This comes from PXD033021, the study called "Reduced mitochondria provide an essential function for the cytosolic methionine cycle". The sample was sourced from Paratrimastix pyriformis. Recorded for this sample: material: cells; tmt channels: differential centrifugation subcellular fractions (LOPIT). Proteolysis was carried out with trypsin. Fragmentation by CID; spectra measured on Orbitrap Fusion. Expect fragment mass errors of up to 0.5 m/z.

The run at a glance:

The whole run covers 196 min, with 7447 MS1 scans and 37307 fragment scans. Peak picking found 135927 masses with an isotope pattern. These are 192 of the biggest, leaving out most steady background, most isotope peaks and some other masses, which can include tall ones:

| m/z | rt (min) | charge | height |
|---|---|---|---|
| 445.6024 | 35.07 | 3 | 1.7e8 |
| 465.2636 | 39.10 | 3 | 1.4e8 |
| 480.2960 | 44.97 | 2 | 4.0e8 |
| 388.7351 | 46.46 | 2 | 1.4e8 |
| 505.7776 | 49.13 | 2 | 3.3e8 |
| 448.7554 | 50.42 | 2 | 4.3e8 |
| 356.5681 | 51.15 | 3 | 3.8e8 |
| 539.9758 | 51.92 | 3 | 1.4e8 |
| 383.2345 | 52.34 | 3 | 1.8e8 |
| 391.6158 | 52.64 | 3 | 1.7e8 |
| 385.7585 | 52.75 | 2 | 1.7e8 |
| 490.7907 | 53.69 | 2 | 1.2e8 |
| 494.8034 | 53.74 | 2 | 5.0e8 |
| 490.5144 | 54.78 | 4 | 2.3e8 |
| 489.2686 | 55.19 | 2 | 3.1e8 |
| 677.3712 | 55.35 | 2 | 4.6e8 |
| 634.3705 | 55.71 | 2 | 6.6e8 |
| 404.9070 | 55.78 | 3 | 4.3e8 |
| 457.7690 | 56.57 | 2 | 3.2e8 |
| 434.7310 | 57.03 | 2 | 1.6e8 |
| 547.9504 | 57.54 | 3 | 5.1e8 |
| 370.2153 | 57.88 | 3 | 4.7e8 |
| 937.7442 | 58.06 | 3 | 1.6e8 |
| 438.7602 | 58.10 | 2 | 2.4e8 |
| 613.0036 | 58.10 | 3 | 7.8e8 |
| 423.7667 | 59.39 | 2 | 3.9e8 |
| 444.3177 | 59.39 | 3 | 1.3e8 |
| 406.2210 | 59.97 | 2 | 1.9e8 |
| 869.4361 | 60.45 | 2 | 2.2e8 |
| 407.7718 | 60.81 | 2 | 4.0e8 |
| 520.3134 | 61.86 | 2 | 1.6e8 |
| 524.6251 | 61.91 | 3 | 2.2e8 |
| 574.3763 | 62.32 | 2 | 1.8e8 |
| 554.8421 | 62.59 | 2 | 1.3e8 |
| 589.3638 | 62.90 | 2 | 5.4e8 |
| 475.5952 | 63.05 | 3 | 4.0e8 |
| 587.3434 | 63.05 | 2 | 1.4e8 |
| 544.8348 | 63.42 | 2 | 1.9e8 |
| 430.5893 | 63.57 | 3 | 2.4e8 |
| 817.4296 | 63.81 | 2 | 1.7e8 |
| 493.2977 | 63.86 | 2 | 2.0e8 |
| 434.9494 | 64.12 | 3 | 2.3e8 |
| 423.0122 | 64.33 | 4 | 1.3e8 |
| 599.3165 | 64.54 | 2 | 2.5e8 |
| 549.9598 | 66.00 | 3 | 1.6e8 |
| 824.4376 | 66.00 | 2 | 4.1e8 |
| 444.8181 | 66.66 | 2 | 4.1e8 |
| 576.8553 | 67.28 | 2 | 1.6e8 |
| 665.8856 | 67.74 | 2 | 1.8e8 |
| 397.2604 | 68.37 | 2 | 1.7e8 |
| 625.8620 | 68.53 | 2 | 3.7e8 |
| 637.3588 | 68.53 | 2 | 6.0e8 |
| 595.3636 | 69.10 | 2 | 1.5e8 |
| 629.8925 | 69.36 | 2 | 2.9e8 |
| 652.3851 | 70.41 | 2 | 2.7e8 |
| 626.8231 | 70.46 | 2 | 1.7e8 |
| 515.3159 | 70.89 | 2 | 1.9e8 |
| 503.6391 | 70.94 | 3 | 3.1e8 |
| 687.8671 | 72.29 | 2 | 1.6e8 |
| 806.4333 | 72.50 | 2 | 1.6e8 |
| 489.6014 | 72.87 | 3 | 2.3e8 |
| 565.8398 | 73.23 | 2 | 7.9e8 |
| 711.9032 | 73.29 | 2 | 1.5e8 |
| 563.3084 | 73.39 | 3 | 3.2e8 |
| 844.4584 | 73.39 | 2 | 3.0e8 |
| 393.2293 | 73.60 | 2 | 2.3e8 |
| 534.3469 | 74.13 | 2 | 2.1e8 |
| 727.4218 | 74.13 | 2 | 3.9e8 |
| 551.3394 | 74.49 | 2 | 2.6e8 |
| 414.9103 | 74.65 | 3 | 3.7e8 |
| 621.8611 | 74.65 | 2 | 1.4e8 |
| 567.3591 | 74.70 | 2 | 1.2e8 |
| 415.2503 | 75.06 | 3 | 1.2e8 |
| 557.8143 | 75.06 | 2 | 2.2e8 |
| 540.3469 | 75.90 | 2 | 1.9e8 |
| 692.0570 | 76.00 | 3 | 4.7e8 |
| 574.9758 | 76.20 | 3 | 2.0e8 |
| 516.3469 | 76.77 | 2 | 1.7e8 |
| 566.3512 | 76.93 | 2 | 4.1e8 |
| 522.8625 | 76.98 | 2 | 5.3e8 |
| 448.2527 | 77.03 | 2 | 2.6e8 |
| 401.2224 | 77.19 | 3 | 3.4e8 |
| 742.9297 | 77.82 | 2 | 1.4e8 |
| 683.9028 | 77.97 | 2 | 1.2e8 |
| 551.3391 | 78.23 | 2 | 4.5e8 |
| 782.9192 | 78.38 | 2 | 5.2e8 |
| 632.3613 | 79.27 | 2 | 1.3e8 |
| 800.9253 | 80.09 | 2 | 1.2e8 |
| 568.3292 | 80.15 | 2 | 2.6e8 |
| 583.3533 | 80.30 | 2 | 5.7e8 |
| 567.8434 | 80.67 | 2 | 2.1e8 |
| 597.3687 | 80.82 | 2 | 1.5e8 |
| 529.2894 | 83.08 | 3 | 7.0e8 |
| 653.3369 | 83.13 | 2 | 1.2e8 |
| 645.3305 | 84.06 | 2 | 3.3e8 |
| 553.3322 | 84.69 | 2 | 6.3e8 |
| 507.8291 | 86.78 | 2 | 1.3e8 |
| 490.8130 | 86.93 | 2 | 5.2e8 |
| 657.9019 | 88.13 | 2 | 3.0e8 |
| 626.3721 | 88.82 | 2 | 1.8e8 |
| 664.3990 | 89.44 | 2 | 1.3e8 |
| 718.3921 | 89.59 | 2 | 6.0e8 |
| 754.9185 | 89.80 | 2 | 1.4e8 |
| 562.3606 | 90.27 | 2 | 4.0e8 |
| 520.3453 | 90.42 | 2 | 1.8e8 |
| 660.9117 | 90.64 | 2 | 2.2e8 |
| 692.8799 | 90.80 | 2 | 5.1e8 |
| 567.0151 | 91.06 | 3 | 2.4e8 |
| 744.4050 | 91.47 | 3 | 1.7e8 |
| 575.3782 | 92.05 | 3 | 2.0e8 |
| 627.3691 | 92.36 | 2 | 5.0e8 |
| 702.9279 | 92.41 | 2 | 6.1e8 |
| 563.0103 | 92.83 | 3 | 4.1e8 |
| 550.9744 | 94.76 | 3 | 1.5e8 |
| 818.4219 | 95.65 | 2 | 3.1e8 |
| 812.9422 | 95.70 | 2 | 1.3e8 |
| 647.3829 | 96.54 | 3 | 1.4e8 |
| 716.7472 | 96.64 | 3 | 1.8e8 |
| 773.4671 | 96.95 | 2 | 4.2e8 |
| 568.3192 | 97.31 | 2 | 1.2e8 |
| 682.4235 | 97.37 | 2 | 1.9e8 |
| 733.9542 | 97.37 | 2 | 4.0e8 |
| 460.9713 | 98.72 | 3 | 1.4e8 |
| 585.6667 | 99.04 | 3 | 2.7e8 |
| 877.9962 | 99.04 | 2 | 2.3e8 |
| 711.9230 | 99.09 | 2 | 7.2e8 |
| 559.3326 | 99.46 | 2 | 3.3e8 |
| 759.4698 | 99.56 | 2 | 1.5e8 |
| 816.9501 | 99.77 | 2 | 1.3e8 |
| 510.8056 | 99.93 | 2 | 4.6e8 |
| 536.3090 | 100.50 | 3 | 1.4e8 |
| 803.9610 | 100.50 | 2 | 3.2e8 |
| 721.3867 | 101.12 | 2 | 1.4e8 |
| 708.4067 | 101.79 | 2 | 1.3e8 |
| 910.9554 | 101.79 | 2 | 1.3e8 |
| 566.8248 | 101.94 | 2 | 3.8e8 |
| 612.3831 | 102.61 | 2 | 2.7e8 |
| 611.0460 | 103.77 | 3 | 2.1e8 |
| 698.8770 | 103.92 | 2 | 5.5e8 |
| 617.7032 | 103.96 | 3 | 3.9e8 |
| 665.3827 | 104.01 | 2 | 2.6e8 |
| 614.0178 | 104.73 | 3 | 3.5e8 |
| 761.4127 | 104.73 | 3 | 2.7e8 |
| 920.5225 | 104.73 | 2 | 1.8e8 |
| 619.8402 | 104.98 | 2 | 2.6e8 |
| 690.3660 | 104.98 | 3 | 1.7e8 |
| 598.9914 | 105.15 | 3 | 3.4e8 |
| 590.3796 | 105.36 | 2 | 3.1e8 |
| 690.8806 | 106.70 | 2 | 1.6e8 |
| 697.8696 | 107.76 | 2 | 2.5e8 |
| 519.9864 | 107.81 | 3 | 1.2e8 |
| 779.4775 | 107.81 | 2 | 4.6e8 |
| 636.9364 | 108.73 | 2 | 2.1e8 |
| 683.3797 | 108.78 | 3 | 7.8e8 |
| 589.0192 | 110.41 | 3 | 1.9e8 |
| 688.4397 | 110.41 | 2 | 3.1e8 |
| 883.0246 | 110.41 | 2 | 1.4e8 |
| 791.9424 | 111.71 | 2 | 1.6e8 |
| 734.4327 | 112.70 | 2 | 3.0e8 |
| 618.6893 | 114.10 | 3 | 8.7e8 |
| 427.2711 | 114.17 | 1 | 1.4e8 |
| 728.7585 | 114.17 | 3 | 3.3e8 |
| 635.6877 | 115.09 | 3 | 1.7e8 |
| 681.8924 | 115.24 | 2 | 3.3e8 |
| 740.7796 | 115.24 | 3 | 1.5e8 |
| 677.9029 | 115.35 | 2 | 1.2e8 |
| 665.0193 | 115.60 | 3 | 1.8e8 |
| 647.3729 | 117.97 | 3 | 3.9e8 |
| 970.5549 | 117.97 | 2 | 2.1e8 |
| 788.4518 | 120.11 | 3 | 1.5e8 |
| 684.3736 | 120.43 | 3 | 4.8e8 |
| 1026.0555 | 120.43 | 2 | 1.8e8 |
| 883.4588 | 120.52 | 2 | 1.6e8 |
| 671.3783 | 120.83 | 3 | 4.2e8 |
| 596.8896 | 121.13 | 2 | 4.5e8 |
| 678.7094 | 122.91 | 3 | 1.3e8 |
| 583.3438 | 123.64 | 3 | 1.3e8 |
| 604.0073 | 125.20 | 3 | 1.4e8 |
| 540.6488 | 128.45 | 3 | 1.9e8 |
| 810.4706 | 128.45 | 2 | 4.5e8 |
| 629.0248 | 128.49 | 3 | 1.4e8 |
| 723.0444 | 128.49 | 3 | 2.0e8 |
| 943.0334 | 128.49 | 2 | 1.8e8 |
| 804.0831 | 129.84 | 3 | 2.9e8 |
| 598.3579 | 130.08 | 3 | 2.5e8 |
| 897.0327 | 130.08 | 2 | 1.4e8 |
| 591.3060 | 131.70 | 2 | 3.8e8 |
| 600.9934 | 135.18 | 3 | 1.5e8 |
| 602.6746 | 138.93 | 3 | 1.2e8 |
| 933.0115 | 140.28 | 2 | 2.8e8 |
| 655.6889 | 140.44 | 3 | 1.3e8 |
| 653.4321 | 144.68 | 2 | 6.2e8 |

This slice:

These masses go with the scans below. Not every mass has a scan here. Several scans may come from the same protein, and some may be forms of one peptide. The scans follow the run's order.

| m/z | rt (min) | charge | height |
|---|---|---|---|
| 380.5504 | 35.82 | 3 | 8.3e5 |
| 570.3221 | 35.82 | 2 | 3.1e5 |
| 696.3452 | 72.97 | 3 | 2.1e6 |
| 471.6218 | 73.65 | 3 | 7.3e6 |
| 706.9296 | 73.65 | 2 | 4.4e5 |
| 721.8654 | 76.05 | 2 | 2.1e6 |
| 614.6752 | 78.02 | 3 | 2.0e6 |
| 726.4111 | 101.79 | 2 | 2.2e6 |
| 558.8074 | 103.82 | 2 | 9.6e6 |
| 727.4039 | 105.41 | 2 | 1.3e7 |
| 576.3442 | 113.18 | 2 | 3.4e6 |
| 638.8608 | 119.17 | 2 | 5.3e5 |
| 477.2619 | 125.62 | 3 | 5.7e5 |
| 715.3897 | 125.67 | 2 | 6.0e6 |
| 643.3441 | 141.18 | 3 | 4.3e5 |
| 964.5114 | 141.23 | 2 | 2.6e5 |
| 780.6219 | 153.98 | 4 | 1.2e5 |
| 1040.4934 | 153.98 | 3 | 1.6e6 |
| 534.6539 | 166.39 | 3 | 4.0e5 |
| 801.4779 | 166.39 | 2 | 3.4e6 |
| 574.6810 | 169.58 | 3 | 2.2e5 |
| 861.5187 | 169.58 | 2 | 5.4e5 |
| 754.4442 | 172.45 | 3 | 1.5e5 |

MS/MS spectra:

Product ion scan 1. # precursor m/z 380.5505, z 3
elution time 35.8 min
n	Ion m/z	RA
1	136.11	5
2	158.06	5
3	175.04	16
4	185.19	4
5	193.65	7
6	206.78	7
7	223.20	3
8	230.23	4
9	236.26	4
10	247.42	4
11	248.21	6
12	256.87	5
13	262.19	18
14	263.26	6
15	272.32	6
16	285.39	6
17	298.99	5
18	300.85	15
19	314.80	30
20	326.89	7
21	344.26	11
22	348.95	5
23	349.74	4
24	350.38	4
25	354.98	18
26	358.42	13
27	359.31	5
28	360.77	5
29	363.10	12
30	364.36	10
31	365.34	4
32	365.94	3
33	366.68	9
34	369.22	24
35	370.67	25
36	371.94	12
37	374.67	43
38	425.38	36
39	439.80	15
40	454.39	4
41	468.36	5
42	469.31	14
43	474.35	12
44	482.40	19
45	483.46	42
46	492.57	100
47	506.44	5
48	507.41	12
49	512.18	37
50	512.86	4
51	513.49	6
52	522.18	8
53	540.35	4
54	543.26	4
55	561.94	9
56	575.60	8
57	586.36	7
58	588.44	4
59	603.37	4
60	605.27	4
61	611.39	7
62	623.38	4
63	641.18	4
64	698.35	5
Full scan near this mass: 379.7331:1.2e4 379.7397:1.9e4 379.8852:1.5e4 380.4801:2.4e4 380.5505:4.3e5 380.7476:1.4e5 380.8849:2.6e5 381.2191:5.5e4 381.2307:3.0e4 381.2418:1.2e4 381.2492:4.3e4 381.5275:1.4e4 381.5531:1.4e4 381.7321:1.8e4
Explained peaks:
175.04	y1+
262.19	y2+
425.38	y3+
512.18	y4+
641.18	y5+
314.80	b3++
358.42	b4++
439.80	b5++
483.46	b6++
482.40	b2-NH3+
474.35	b6-H2O++
374.67	precursor-H2O+++
136.11	immonium Y
Ranking:
* (+229.16)-RLESYSR [0.99]
Source protein: RNA cytidine acetyltransferase (PAPYR_795, A0ABQ8UV75)

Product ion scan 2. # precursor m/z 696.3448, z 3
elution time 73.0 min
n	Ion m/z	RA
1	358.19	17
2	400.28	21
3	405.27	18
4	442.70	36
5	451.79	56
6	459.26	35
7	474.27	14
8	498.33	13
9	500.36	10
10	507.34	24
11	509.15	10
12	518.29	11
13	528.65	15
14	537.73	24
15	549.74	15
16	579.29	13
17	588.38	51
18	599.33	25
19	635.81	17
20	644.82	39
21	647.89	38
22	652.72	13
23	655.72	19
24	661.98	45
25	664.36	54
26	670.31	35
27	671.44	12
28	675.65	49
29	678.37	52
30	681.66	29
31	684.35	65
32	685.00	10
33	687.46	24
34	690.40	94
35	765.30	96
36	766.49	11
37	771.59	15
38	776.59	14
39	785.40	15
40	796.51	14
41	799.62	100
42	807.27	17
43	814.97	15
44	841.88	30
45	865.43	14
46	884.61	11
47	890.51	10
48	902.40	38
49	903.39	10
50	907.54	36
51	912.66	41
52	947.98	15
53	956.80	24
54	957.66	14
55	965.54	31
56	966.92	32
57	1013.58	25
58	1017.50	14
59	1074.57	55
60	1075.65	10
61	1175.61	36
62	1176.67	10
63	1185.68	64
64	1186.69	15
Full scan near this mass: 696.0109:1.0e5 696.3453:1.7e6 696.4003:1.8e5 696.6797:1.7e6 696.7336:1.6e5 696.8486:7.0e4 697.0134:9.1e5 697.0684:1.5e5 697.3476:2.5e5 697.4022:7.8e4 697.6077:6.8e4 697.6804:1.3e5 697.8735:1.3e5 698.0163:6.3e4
Explained peaks:
405.27	y3+
518.29	y4+
678.37	y5+
765.30	y6+
902.40	y7+
451.79	y7++
1017.50	y8+
509.15	y8++
1074.57	y9+
1175.61	y10+
588.38	y10++
644.82	y11++
814.97	y14++
865.43	y15++
358.19	b1+
459.26	b2+
670.31	b4+
799.62	b5+
912.66	b6+
1013.58	b7+
1185.68	b9+
661.98	b10++
785.40	b12++
841.88	b13++
907.54	b14++
776.59	b12-H2O++
947.98	b15-H2O++
500.36	y4-H2O+ or y8-H2O++
884.61	a6+ or y7-H2O+
690.40	precursor-H2O+++
671.44	b4+ iso1
903.39	y7+ iso1
1075.65	y9+ iso1
1176.67	y10+ iso1
1186.69	b9+ iso1
Ranking:
* (+229.16)-QTPNELTGDHSC(+57.02)IMVR [0.99]
Source protein: RNA cytidine acetyltransferase (PAPYR_795, A0ABQ8UV75)

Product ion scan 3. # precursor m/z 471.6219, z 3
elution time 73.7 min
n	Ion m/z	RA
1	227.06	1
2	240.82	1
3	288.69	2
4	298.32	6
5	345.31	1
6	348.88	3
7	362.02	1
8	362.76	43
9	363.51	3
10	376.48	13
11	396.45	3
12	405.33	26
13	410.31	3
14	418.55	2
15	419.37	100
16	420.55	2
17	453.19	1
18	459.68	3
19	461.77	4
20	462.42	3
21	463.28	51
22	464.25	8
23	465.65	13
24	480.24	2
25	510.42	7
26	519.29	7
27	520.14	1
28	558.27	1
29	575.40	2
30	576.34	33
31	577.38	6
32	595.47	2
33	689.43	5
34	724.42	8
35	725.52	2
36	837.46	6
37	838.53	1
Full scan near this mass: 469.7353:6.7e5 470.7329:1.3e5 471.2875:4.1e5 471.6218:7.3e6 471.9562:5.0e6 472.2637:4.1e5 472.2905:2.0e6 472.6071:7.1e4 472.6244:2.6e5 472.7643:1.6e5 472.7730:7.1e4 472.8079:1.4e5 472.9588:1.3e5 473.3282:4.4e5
Explained peaks:
463.28	y2+
576.34	y3+
288.69	y3++
689.43	y4+
480.24	b2+
595.47	b3+
298.32	b3++
724.42	b4+
362.76	b4++
837.46	b5+
419.37	b5++
519.29	b7++
510.42	b7-H2O++
465.65	precursor-H2O+++
464.25	y2+ iso1
725.52	b4+ iso1
838.53	b5+ iso1
Ranking:
* (+229.16)-IHDEILSK(+229.16) [0.99]
Source protein: Arsenite methyltransferase (PAPYR_6940, A0ABQ8UHB6)

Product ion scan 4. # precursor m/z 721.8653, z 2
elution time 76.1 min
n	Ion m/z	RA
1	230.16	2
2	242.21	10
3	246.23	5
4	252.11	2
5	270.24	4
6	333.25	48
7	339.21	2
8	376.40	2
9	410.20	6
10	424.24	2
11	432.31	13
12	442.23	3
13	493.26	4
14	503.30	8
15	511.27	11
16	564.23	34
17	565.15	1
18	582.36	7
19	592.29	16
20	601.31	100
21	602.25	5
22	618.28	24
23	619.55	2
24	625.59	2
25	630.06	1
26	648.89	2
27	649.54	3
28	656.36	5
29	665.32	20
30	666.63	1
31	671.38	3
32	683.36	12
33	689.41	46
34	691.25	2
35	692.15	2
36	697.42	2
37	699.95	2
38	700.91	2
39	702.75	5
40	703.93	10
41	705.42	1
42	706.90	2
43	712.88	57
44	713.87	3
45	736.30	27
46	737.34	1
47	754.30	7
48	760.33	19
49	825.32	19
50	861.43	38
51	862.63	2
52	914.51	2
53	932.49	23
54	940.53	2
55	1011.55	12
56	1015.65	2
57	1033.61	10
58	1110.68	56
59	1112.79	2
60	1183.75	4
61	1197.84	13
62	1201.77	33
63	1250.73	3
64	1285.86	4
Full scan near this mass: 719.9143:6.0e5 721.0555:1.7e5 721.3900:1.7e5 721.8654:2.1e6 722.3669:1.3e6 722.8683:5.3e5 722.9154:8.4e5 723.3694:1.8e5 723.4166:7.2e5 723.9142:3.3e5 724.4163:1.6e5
Explained peaks:
246.23	y2+
333.25	y3+
432.31	y4+
503.30	y5+
618.28	y6+
689.41	y7+
760.33	y8+
861.43	y9+
932.49	y10+
1033.61	y11+
1201.77	y13+
242.21	b2+
339.21	b3+
410.20	b4+
511.27	b5+
582.36	b6+
683.36	b7+
754.30	b8+
825.32	b9+
940.53	b10+
1011.55	b11+
1110.68	b12+
671.38	y7-H2O+
914.51	y10-H2O+
1183.75	y13-H2O+
592.29	y13-H2O++
656.36	y14-H2O++
493.26	b5-H2O+
564.23	b6-H2O+
736.30	b8-H2O+
1250.73	b14-H2O+
601.31	y13++ or y6-NH3+
665.32	b7-H2O+ or y14++
712.88	precursor-H2O++
565.15	b6-H2O+ iso1
Ranking:
* (+42.01)-AQPATATAADAVSAR [0.99]
Source protein: K+ channel tetramerization subfamily protein (PAPYR_6310, A0ABQ8UHZ4)

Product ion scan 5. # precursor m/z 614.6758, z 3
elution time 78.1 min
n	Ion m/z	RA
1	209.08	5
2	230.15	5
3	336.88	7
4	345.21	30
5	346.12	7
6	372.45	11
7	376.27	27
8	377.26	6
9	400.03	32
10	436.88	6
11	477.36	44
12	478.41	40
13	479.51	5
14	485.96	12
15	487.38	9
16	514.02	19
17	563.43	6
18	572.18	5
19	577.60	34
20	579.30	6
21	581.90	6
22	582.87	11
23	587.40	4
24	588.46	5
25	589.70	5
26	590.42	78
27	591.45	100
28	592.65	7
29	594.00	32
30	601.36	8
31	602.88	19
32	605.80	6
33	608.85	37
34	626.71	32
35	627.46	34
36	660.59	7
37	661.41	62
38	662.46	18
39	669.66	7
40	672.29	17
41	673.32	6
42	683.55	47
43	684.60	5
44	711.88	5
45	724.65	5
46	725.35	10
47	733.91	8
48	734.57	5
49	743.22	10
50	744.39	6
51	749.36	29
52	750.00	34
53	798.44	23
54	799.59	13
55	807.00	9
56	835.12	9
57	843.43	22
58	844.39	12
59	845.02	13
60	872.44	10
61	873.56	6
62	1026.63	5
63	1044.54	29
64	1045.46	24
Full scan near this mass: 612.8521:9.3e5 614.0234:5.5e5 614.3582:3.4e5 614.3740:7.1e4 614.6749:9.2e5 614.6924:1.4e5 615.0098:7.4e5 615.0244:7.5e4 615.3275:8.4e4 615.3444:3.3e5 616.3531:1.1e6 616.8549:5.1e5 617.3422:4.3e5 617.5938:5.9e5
Explained peaks:
376.27	y1+
477.36	y2+
590.42	y3+
661.41	y4+
798.44	y5+
400.03	y5++
485.96	y7++
749.36	y14++
345.21	b1+
601.36	b5+
672.29	b6+
372.45	b7++
872.44	b8+
436.88	b8++
487.38	b9++
1044.54	b10+
591.45	b11++
626.71	b12++
683.55	b13++
733.91	b14++
711.88	y13-H2O++
514.02	b10-H2O++
608.85	precursor-H2O+++
377.26	y1+ iso1
662.46	y4+ iso1
673.32	b6+ iso1
799.59	y5+ iso1
873.56	b8+ iso1
1045.46	b10+ iso1
Ranking:
* (+229.16)-N(+0.98)GGAAAAETAHALTK(+229.16) [0.98]
Source protein: RNA cytidine acetyltransferase (PAPYR_795, A0ABQ8UV75)

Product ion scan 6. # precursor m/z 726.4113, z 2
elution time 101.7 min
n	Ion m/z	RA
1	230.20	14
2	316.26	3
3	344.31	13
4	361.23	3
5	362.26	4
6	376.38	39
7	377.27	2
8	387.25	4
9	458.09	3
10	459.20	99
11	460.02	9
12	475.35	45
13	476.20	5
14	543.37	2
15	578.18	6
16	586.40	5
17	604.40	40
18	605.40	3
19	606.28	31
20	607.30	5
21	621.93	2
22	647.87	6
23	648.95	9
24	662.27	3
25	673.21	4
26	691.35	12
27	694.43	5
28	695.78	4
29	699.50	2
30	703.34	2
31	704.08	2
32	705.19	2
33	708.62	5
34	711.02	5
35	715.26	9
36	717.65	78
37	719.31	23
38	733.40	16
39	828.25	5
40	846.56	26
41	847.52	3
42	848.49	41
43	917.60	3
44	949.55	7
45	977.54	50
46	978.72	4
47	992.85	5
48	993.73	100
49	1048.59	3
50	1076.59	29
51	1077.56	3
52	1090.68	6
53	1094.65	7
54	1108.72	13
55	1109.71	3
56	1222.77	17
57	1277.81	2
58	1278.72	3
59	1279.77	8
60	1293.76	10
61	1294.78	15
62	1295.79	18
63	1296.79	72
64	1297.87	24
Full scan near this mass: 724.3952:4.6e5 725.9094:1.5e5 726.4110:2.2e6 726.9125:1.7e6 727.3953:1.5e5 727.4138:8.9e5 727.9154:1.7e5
Explained peaks:
376.38	y1+
475.35	y2+
604.40	y3+
733.40	y4+
846.56	y5+
993.73	y6+
1108.72	y7+
344.31	b1+
459.20	b2+
606.28	b3+
719.31	b4+
848.49	b5+
977.54	b6+
1076.59	b7+
586.40	y3-H2O+
1090.68	y7-H2O+
316.26	a1+
691.35	a4+
949.55	a6+
1048.59	a7+
717.65	precursor-H2O++
377.27	y1+ iso1
460.02	b2+ iso1
476.20	y2+ iso1
605.40	y3+ iso1
607.30	b3+ iso1
847.52	y5+ iso1
978.72	b6+ iso1
1077.56	b7+ iso1
1109.71	y7+ iso1
Ranking:
* (+229.16)-NDFLEEVK(+229.16) [0.99]
Source protein: K+ channel tetramerization subfamily protein (PAPYR_6310, A0ABQ8UHZ4)

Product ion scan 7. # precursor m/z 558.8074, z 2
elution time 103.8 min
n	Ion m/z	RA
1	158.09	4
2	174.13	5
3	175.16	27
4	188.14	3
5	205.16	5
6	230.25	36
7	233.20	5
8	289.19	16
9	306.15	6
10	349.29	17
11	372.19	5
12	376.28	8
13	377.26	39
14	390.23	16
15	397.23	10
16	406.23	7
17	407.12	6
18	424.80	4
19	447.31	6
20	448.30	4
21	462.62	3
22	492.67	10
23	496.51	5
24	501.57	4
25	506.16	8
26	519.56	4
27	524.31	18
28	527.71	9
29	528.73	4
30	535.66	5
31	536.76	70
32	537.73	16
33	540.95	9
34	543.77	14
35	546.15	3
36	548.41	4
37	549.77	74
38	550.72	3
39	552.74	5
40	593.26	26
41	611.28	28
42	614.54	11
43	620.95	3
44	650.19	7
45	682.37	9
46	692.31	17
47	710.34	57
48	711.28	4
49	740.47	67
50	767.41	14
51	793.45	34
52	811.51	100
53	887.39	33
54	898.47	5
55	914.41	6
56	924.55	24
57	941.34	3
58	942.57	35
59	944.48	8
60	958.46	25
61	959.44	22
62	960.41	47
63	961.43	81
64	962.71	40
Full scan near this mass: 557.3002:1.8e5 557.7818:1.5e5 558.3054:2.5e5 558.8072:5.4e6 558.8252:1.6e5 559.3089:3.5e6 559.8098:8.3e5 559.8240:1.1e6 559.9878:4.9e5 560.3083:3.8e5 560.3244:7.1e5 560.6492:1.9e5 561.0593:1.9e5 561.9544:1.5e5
Explained peaks:
175.16	y1+
306.15	y2+
506.16	y4+
740.47	y6+
377.26	b1+
524.31	b2+
611.28	b3+
710.34	b4+
811.51	b5+
942.57	b6+
158.09	y1-NH3+
289.19	y2-NH3+
390.23	y3-NH3+
692.31	b4-H2O+
793.45	b5-H2O+
924.55	b6-H2O+
349.29	a1+
496.51	a2+
593.26	y5+ or b3-H2O+
549.77	precursor-H2O++
711.28	b4+ iso1
Ranking:
* (+229.16)-FFSVTMR [0.99]
Source protein: Arsenite methyltransferase (PAPYR_6940, A0ABQ8UHB6)

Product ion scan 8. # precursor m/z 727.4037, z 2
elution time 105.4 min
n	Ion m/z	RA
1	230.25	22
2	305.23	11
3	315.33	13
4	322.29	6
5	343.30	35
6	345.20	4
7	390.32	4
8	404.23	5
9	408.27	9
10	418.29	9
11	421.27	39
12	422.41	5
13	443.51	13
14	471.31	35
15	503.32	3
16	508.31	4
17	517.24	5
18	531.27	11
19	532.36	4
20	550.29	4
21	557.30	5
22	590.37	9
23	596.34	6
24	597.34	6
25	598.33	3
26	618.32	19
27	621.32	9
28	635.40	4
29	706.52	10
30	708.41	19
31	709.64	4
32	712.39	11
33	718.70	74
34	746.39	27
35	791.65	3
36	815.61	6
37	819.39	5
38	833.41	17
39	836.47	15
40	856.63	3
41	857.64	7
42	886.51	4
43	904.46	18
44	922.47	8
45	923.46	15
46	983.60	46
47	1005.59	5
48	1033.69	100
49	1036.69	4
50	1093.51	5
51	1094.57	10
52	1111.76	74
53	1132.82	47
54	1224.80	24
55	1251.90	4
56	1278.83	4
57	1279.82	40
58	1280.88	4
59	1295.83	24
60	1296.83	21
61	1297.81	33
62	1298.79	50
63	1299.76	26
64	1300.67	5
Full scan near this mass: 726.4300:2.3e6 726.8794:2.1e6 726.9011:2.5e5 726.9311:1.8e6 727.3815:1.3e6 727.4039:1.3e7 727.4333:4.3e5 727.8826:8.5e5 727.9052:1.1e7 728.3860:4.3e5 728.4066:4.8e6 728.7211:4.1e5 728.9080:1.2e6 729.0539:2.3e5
Explained peaks:
322.29	y2+
421.27	y3+
550.29	y4+
621.32	y5+
708.41	y6+
836.47	y7+
983.60	y8+
1111.76	y9+
343.30	b1+
471.31	b2+
618.32	b3+
746.39	b4+
833.41	b5+
904.46	b6+
1033.69	b7+
1132.82	b8+
1279.82	b9+
305.23	y2-NH3+
404.23	y3-NH3+
819.39	y7-NH3+
1093.51	y9-H2O+
1094.57	y9-NH3+
815.61	b5-H2O+
886.51	b6-H2O+
315.33	a1+
443.51	a2+
590.37	a3+
1005.59	a7+
718.70	precursor-H2O++
422.41	y3+ iso1
1280.88	b9+ iso1
Ranking:
* (+229.16)-LQFQSAEVFR [0.99]
Source protein: Arsenite methyltransferase (PAPYR_6940, A0ABQ8UHB6)

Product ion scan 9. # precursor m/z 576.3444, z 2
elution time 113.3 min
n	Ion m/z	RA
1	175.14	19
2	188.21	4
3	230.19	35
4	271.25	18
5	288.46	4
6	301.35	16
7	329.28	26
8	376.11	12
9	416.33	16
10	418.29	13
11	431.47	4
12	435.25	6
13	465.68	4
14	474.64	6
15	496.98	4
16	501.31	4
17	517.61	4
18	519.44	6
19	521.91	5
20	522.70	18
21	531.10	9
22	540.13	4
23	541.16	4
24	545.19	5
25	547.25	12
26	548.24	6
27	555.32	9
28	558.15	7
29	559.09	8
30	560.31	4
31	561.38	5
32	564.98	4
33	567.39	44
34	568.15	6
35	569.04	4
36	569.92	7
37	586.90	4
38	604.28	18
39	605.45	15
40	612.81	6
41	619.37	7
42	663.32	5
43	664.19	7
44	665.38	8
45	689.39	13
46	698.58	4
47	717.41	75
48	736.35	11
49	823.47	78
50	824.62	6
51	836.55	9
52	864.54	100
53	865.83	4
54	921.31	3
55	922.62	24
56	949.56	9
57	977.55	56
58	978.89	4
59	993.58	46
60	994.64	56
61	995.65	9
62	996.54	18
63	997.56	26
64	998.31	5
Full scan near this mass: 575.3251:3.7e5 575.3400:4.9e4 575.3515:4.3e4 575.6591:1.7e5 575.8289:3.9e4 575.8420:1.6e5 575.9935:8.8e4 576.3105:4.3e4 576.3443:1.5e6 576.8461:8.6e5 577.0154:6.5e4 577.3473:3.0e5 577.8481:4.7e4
Explained peaks:
175.14	y1+
435.25	y3+
736.35	y6+
823.47	y7+
329.28	b1+
416.33	b2+
547.25	b3+
604.28	b4+
717.41	b5+
864.54	b6+
977.55	b7+
271.25	y2-NH3+
418.29	y3-NH3+
301.35	a1+
519.44	a3+
836.55	a6+
949.56	a7+
567.39	precursor-H2O++
824.62	y7+ iso1
Ranking:
* (+229.16)-VSMGLFIR [0.99]
Source protein: Acid phosphatase (PAPYR_5979, A0ABQ8UIP0)

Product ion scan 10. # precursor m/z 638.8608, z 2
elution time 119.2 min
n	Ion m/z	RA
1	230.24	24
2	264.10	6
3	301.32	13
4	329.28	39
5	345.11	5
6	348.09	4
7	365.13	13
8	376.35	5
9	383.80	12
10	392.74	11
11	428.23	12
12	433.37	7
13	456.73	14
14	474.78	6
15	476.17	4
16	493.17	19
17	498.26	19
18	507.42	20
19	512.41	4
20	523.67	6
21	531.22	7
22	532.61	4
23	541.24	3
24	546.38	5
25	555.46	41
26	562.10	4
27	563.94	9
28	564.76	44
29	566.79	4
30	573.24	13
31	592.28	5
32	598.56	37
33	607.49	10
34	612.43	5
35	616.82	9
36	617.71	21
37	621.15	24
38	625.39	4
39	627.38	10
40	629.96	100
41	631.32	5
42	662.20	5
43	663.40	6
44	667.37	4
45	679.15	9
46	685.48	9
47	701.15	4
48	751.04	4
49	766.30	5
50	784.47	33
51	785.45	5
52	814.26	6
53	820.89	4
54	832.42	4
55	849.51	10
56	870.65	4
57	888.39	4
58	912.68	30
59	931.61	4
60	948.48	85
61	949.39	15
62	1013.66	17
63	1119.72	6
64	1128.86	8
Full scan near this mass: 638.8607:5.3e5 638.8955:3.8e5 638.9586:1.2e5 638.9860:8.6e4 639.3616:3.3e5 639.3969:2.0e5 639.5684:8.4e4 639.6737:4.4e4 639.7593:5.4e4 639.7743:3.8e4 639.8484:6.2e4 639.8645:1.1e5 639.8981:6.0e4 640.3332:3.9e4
Explained peaks:
264.10	y2+
365.13	y3+
493.17	y4+
592.28	y5+
849.51	y8+
948.48	y9+
329.28	b1+
428.23	b2+
598.56	b4+
685.48	b5+
784.47	b6+
912.68	b7+
1013.66	b8+
348.09	y3-NH3+
476.17	y4-NH3+
662.20	y6-NH3+
832.42	y8-NH3+
667.37	b5-H2O+
301.32	a1+
629.96	precursor-H2O++
785.45	b6+ iso1
949.39	y9+ iso1
Ranking:
* (+229.16)-VVGLSVQTNM [0.99]
Source protein: Purine nucleoside phosphorylase (PAPYR_1748, A0ABQ8UR69)

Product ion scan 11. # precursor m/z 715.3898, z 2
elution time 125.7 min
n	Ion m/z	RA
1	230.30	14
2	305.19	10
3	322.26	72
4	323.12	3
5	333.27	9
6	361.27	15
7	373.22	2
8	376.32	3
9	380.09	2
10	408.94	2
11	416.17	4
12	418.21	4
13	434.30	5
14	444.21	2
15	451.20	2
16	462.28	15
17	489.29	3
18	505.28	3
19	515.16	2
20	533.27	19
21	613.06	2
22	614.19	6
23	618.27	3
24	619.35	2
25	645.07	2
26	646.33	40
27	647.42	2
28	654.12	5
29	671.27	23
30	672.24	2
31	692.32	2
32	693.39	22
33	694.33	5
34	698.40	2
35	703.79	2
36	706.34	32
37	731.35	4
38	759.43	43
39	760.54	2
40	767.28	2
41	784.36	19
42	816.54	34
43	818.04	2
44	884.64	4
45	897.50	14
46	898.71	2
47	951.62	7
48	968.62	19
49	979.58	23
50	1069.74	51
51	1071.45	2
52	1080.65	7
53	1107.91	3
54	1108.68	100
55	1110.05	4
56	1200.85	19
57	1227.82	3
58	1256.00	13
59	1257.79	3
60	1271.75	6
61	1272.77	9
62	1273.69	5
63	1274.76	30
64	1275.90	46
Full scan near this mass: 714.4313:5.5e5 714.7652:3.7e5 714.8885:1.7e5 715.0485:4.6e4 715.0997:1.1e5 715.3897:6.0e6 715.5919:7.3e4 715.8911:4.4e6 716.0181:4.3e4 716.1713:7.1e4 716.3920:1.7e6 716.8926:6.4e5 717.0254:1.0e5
Explained peaks:
322.26	y2+
451.20	y3+
614.19	y4+
671.27	y5+
784.36	y6+
897.50	y7+
968.62	y8+
1069.74	y9+
361.27	b1+
462.28	b2+
533.27	b3+
646.33	b4+
759.43	b5+
816.54	b6+
979.58	b7+
1108.68	b8+
305.19	y2-NH3+
767.28	y6-NH3+
333.27	a1+
505.28	a3+
618.27	a4+
1080.65	a8+
706.34	precursor-H2O++
647.42	b4+ iso1
672.24	y5+ iso1
760.54	b5+ iso1
Ranking:
* (+229.16)-MTALLGYEFR [0.99]
Source protein: RNA cytidine acetyltransferase (PAPYR_795, A0ABQ8UV75)

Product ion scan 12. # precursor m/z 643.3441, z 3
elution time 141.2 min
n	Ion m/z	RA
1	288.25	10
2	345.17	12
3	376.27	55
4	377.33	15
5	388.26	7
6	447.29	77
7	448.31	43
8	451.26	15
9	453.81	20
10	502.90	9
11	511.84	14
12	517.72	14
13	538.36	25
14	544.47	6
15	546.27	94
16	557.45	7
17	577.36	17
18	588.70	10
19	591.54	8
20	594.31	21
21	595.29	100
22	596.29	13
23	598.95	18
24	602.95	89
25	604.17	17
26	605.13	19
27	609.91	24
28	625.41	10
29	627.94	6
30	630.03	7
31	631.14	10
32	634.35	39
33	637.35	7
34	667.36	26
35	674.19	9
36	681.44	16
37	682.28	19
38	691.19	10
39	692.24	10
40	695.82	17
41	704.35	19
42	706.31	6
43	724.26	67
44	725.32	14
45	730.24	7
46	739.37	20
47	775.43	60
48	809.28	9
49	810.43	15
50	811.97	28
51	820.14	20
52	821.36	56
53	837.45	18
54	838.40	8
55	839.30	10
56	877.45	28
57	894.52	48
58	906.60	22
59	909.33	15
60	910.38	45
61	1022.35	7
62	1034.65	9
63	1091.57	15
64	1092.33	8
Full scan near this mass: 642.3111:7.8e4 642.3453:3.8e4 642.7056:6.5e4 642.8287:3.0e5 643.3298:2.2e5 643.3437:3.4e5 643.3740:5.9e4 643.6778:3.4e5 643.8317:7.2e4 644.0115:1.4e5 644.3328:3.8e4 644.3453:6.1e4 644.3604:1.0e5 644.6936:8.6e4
Explained peaks:
288.25	y2+
451.26	y3+
538.36	y4+
595.29	y5+
724.26	y6+
837.45	y7+
894.52	y8+
1022.35	y9+
511.84	y9++
345.17	b1+
557.45	b3+
704.35	b4+
775.43	b5+
388.26	b5++
906.60	b6+
1034.65	b7+
517.72	b7++
1091.57	b8+
546.27	b8++
602.95	b9++
667.36	b10++
695.82	b11++
739.37	b12++
821.36	b13++
706.31	y6-H2O+
730.24	b12-H2O++
811.97	b13-H2O++
577.36	y10++ or y5-H2O+
877.45	b14++ or y8-NH3+
637.35	precursor-H2O+++
596.29	y5+ iso1
725.32	y6+ iso1
838.40	y7+ iso1
Ranking:
* (+229.16)-DVLFAMQGIEGSYIR [0.99]
Source protein: Gamma-tubulin complex component 3 (PAPYR_10136, A0ABQ8U6N5)

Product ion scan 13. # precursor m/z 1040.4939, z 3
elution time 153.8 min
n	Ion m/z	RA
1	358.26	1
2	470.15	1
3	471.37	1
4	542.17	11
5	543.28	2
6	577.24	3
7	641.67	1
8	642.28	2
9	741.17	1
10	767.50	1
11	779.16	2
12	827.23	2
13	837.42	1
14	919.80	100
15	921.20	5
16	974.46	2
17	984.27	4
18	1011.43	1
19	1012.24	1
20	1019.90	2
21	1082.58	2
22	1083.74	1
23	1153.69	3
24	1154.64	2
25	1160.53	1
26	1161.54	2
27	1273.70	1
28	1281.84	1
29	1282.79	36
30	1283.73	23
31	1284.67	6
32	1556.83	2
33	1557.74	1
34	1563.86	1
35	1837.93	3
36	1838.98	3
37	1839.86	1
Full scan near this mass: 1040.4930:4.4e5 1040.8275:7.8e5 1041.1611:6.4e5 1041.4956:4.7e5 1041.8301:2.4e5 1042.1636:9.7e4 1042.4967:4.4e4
Explained peaks:
827.23	y6+
974.46	y7+
1160.53	y9+
1556.83	y12+
779.16	y12++
1837.93	y15+
919.80	y15++
984.27	y16++
1019.90	y17++
358.26	b1+
471.37	b2+
767.50	b5+
542.17	b8++
1153.69	b9+
577.24	b9++
1563.86	b13+
1282.79	b10+ or b21-H2O++
1154.64	b9+ iso1
1557.74	y12+ iso1
1838.98	y15+ iso1
Ranking:
* (+229.16)-QLAPQEDAAEPPSPWLDAFC(+57.02)EDFTR [0.99]
Source protein: RNA cytidine acetyltransferase (PAPYR_795, A0ABQ8UV75)

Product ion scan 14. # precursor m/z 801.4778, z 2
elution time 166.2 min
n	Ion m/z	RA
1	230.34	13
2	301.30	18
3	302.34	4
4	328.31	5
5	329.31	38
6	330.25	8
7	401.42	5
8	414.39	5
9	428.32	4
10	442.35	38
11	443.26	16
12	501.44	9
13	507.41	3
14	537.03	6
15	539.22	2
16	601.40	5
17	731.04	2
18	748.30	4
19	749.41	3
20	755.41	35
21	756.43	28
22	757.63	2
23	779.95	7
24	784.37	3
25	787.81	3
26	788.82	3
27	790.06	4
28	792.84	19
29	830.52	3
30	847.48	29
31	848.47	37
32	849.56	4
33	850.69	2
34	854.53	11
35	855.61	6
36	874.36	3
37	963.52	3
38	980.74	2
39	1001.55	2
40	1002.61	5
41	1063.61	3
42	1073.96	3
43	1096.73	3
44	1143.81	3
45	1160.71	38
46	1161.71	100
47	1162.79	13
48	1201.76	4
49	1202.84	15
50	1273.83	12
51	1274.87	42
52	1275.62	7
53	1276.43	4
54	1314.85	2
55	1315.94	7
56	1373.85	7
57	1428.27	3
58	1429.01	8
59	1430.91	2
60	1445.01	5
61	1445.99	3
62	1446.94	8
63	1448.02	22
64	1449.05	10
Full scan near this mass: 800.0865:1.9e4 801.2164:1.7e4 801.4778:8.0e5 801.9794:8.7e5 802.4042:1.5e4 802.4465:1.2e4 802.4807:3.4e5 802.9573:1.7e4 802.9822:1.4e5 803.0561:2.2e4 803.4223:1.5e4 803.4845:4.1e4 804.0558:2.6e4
Explained peaks:
401.42	y3+
601.40	y5+
847.48	y7+
1063.61	y9+
1160.71	y10+
1273.83	y11+
329.31	b1+
442.35	b2+
755.41	b5+
854.53	b6+
1001.55	b7+
1201.76	b9+
1314.85	b10+
830.52	y7-NH3+
301.30	a1+
414.39	a2+
443.26	b2+ iso1
855.61	b6+ iso1
Ranking:
* (+229.16)-VLPTDVFAELLR [0.99]
Source protein: Nop domain-containing protein (PAPYR_13350, A0ABQ8U0G9)

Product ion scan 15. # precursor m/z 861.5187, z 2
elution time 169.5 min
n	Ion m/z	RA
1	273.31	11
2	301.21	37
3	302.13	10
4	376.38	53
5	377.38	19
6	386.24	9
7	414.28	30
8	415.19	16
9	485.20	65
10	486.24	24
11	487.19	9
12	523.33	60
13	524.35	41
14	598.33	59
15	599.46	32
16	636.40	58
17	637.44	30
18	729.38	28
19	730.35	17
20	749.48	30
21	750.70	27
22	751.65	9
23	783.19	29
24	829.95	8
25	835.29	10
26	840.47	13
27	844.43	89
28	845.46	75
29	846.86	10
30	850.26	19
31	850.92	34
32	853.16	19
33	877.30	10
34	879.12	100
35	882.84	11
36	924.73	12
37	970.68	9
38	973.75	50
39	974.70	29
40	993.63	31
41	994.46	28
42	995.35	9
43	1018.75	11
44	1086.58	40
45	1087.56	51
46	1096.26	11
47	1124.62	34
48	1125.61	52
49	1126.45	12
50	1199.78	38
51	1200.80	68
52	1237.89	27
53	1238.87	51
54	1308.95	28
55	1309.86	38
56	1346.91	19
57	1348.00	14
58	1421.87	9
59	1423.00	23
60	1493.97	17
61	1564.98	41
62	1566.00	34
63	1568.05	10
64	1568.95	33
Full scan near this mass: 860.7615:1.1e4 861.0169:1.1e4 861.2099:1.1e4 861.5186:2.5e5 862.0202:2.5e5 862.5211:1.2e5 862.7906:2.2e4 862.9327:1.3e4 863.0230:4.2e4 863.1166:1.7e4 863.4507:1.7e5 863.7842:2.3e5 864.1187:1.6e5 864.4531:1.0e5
Explained peaks:
376.38	y1+
523.33	y2+
636.40	y3+
749.48	y4+
993.63	y6+
1124.62	y7+
1421.87	y10+
301.21	b1+
414.28	b2+
485.20	b3+
598.33	b4+
729.38	b5+
844.43	b6+
1086.58	b8+
1199.78	b9+
273.31	a1+
386.24	a2+
377.38	y1+ iso1
486.24	b3+ iso1
637.44	y3+ iso1
730.35	b5+ iso1
Ranking:
* (+229.16)-ALALMDELLFK(+229.16) [0.99]
Source protein: Acid phosphatase (PAPYR_5979, A0ABQ8UIP0)

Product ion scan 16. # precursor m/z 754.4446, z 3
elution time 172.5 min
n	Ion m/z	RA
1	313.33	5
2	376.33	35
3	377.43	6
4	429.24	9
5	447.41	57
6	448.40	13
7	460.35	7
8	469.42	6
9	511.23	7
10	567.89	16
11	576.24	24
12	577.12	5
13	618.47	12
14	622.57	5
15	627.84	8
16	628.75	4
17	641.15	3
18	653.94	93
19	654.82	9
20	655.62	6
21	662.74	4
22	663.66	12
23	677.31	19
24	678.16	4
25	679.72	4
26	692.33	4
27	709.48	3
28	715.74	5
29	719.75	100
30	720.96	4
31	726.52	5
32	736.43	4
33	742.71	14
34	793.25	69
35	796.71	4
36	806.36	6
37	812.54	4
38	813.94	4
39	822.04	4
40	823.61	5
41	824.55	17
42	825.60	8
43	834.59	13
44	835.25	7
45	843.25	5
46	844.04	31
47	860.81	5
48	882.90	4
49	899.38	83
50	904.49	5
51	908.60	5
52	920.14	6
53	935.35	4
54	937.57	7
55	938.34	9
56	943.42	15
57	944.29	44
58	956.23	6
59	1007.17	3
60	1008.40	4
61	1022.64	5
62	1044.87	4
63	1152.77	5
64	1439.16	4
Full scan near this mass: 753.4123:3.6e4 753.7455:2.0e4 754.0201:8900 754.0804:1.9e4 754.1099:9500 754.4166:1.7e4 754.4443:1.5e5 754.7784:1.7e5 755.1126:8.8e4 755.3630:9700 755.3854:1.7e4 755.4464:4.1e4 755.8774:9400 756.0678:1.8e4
Explained peaks:
376.33	y1+
447.41	y2+
576.24	y3+
677.31	y4+
824.55	y5+
937.57	y6+
938.34	b8+
1152.77	b10+
627.84	b11++
719.75	b13++
793.25	b14++
943.42	b17++
429.24	y2-H2O+
567.89	b10-H2O++
618.47	b11-H2O++
834.59	b15-H2O++
899.38	b16-H2O++
377.43	y1+ iso1
448.40	y2+ iso1
577.12	y3+ iso1
678.16	y4+ iso1
825.60	y5+ iso1
Ranking:
* (+229.16)-GLPLADAATLTAIFTEAK(+229.16) [0.99]
Source protein: Carbohydrate kinase (PAPYR_8471, A0ABQ8UG24)

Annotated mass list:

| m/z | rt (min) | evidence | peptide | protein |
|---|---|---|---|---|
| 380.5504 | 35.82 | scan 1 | (+229.16)-RLESYSR | RNA cytidine acetyltransferase (A0ABQ8UV75) |
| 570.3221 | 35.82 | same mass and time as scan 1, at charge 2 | (+229.16)-RLESYSR | RNA cytidine acetyltransferase (A0ABQ8UV75) |
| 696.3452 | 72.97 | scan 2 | (+229.16)-QTPNELTGDHSC(+57.02)IMVR | RNA cytidine acetyltransferase (A0ABQ8UV75) |
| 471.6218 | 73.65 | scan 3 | (+229.16)-IHDEILSK(+229.16) | Arsenite methyltransferase (A0ABQ8UHB6) |
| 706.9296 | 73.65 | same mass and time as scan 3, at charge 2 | (+229.16)-IHDEILSK(+229.16) | Arsenite methyltransferase (A0ABQ8UHB6) |
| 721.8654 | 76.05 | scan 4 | (+42.01)-AQPATATAADAVSAR | K+ channel tetramerization subfamily protein (A0ABQ8UHZ4) |
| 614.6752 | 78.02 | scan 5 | (+229.16)-N(+0.98)GGAAAAETAHALTK(+229.16) | RNA cytidine acetyltransferase (A0ABQ8UV75) |
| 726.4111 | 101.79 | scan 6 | (+229.16)-NDFLEEVK(+229.16) | K+ channel tetramerization subfamily protein (A0ABQ8UHZ4) |
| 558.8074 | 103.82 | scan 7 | (+229.16)-FFSVTMR | Arsenite methyltransferase (A0ABQ8UHB6) |
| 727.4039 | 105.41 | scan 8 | (+229.16)-LQFQSAEVFR | Arsenite methyltransferase (A0ABQ8UHB6) |
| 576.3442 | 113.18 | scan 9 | (+229.16)-VSMGLFIR | Acid phosphatase (A0ABQ8UIP0) |
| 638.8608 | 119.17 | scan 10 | (+229.16)-VVGLSVQTNM | Purine nucleoside phosphorylase (A0ABQ8UR69) |
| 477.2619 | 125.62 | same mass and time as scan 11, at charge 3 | (+229.16)-MTALLGYEFR | RNA cytidine acetyltransferase (A0ABQ8UV75) |
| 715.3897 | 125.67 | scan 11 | (+229.16)-MTALLGYEFR | RNA cytidine acetyltransferase (A0ABQ8UV75) |
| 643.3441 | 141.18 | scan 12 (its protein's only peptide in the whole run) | (+229.16)-DVLFAMQGIEGSYIR | Gamma-tubulin complex component 3 (A0ABQ8U6N5) (rests on one peptide) |
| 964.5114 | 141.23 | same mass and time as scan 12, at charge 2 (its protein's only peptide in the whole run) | (+229.16)-DVLFAMQGIEGSYIR | Gamma-tubulin complex component 3 (A0ABQ8U6N5) (rests on one peptide) |
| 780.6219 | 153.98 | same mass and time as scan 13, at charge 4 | (+229.16)-QLAPQEDAAEPPSPWLDAFC(+57.02)EDFTR | RNA cytidine acetyltransferase (A0ABQ8UV75) |
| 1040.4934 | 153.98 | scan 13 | (+229.16)-QLAPQEDAAEPPSPWLDAFC(+57.02)EDFTR | RNA cytidine acetyltransferase (A0ABQ8UV75) |
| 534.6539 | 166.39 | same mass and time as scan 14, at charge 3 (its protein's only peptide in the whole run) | (+229.16)-VLPTDVFAELLR | Nop domain-containing protein (A0ABQ8U0G9) (rests on one peptide) |
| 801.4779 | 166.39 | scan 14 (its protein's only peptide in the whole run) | (+229.16)-VLPTDVFAELLR | Nop domain-containing protein (A0ABQ8U0G9) (rests on one peptide) |
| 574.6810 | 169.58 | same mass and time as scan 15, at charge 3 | (+229.16)-ALALMDELLFK(+229.16) | Acid phosphatase (A0ABQ8UIP0) |
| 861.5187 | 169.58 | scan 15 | (+229.16)-ALALMDELLFK(+229.16) | Acid phosphatase (A0ABQ8UIP0) |
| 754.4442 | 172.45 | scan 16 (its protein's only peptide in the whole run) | (+229.16)-GLPLADAATLTAIFTEAK(+229.16) | Carbohydrate kinase (A0ABQ8UG24) (rests on one peptide) |

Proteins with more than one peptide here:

- Scans 1, 2, 5, 11 and 13: 5 peptides of RNA cytidine acetyltransferase (PAPYR_795, A0ABQ8UV75). These scans cover residues 101-141, 143-152, 172-186 and 200-206 of its 445 residues.
- Scans 3, 7 and 8: 3 peptides of Arsenite methyltransferase (PAPYR_6940, A0ABQ8UHB6). These scans cover residues 81-88, 271-280 and 287-293 of its 690 residues.
- Scans 4 and 6: 2 peptides of K+ channel tetramerization subfamily protein (PAPYR_6310, A0ABQ8UHZ4). These scans cover residues 2-16 and 157-164 of its 349 residues.
- Scans 9 and 15: 2 peptides of Acid phosphatase (PAPYR_5979, A0ABQ8UIP0). These scans cover residues 147-157 and 240-247 of its 428 residues.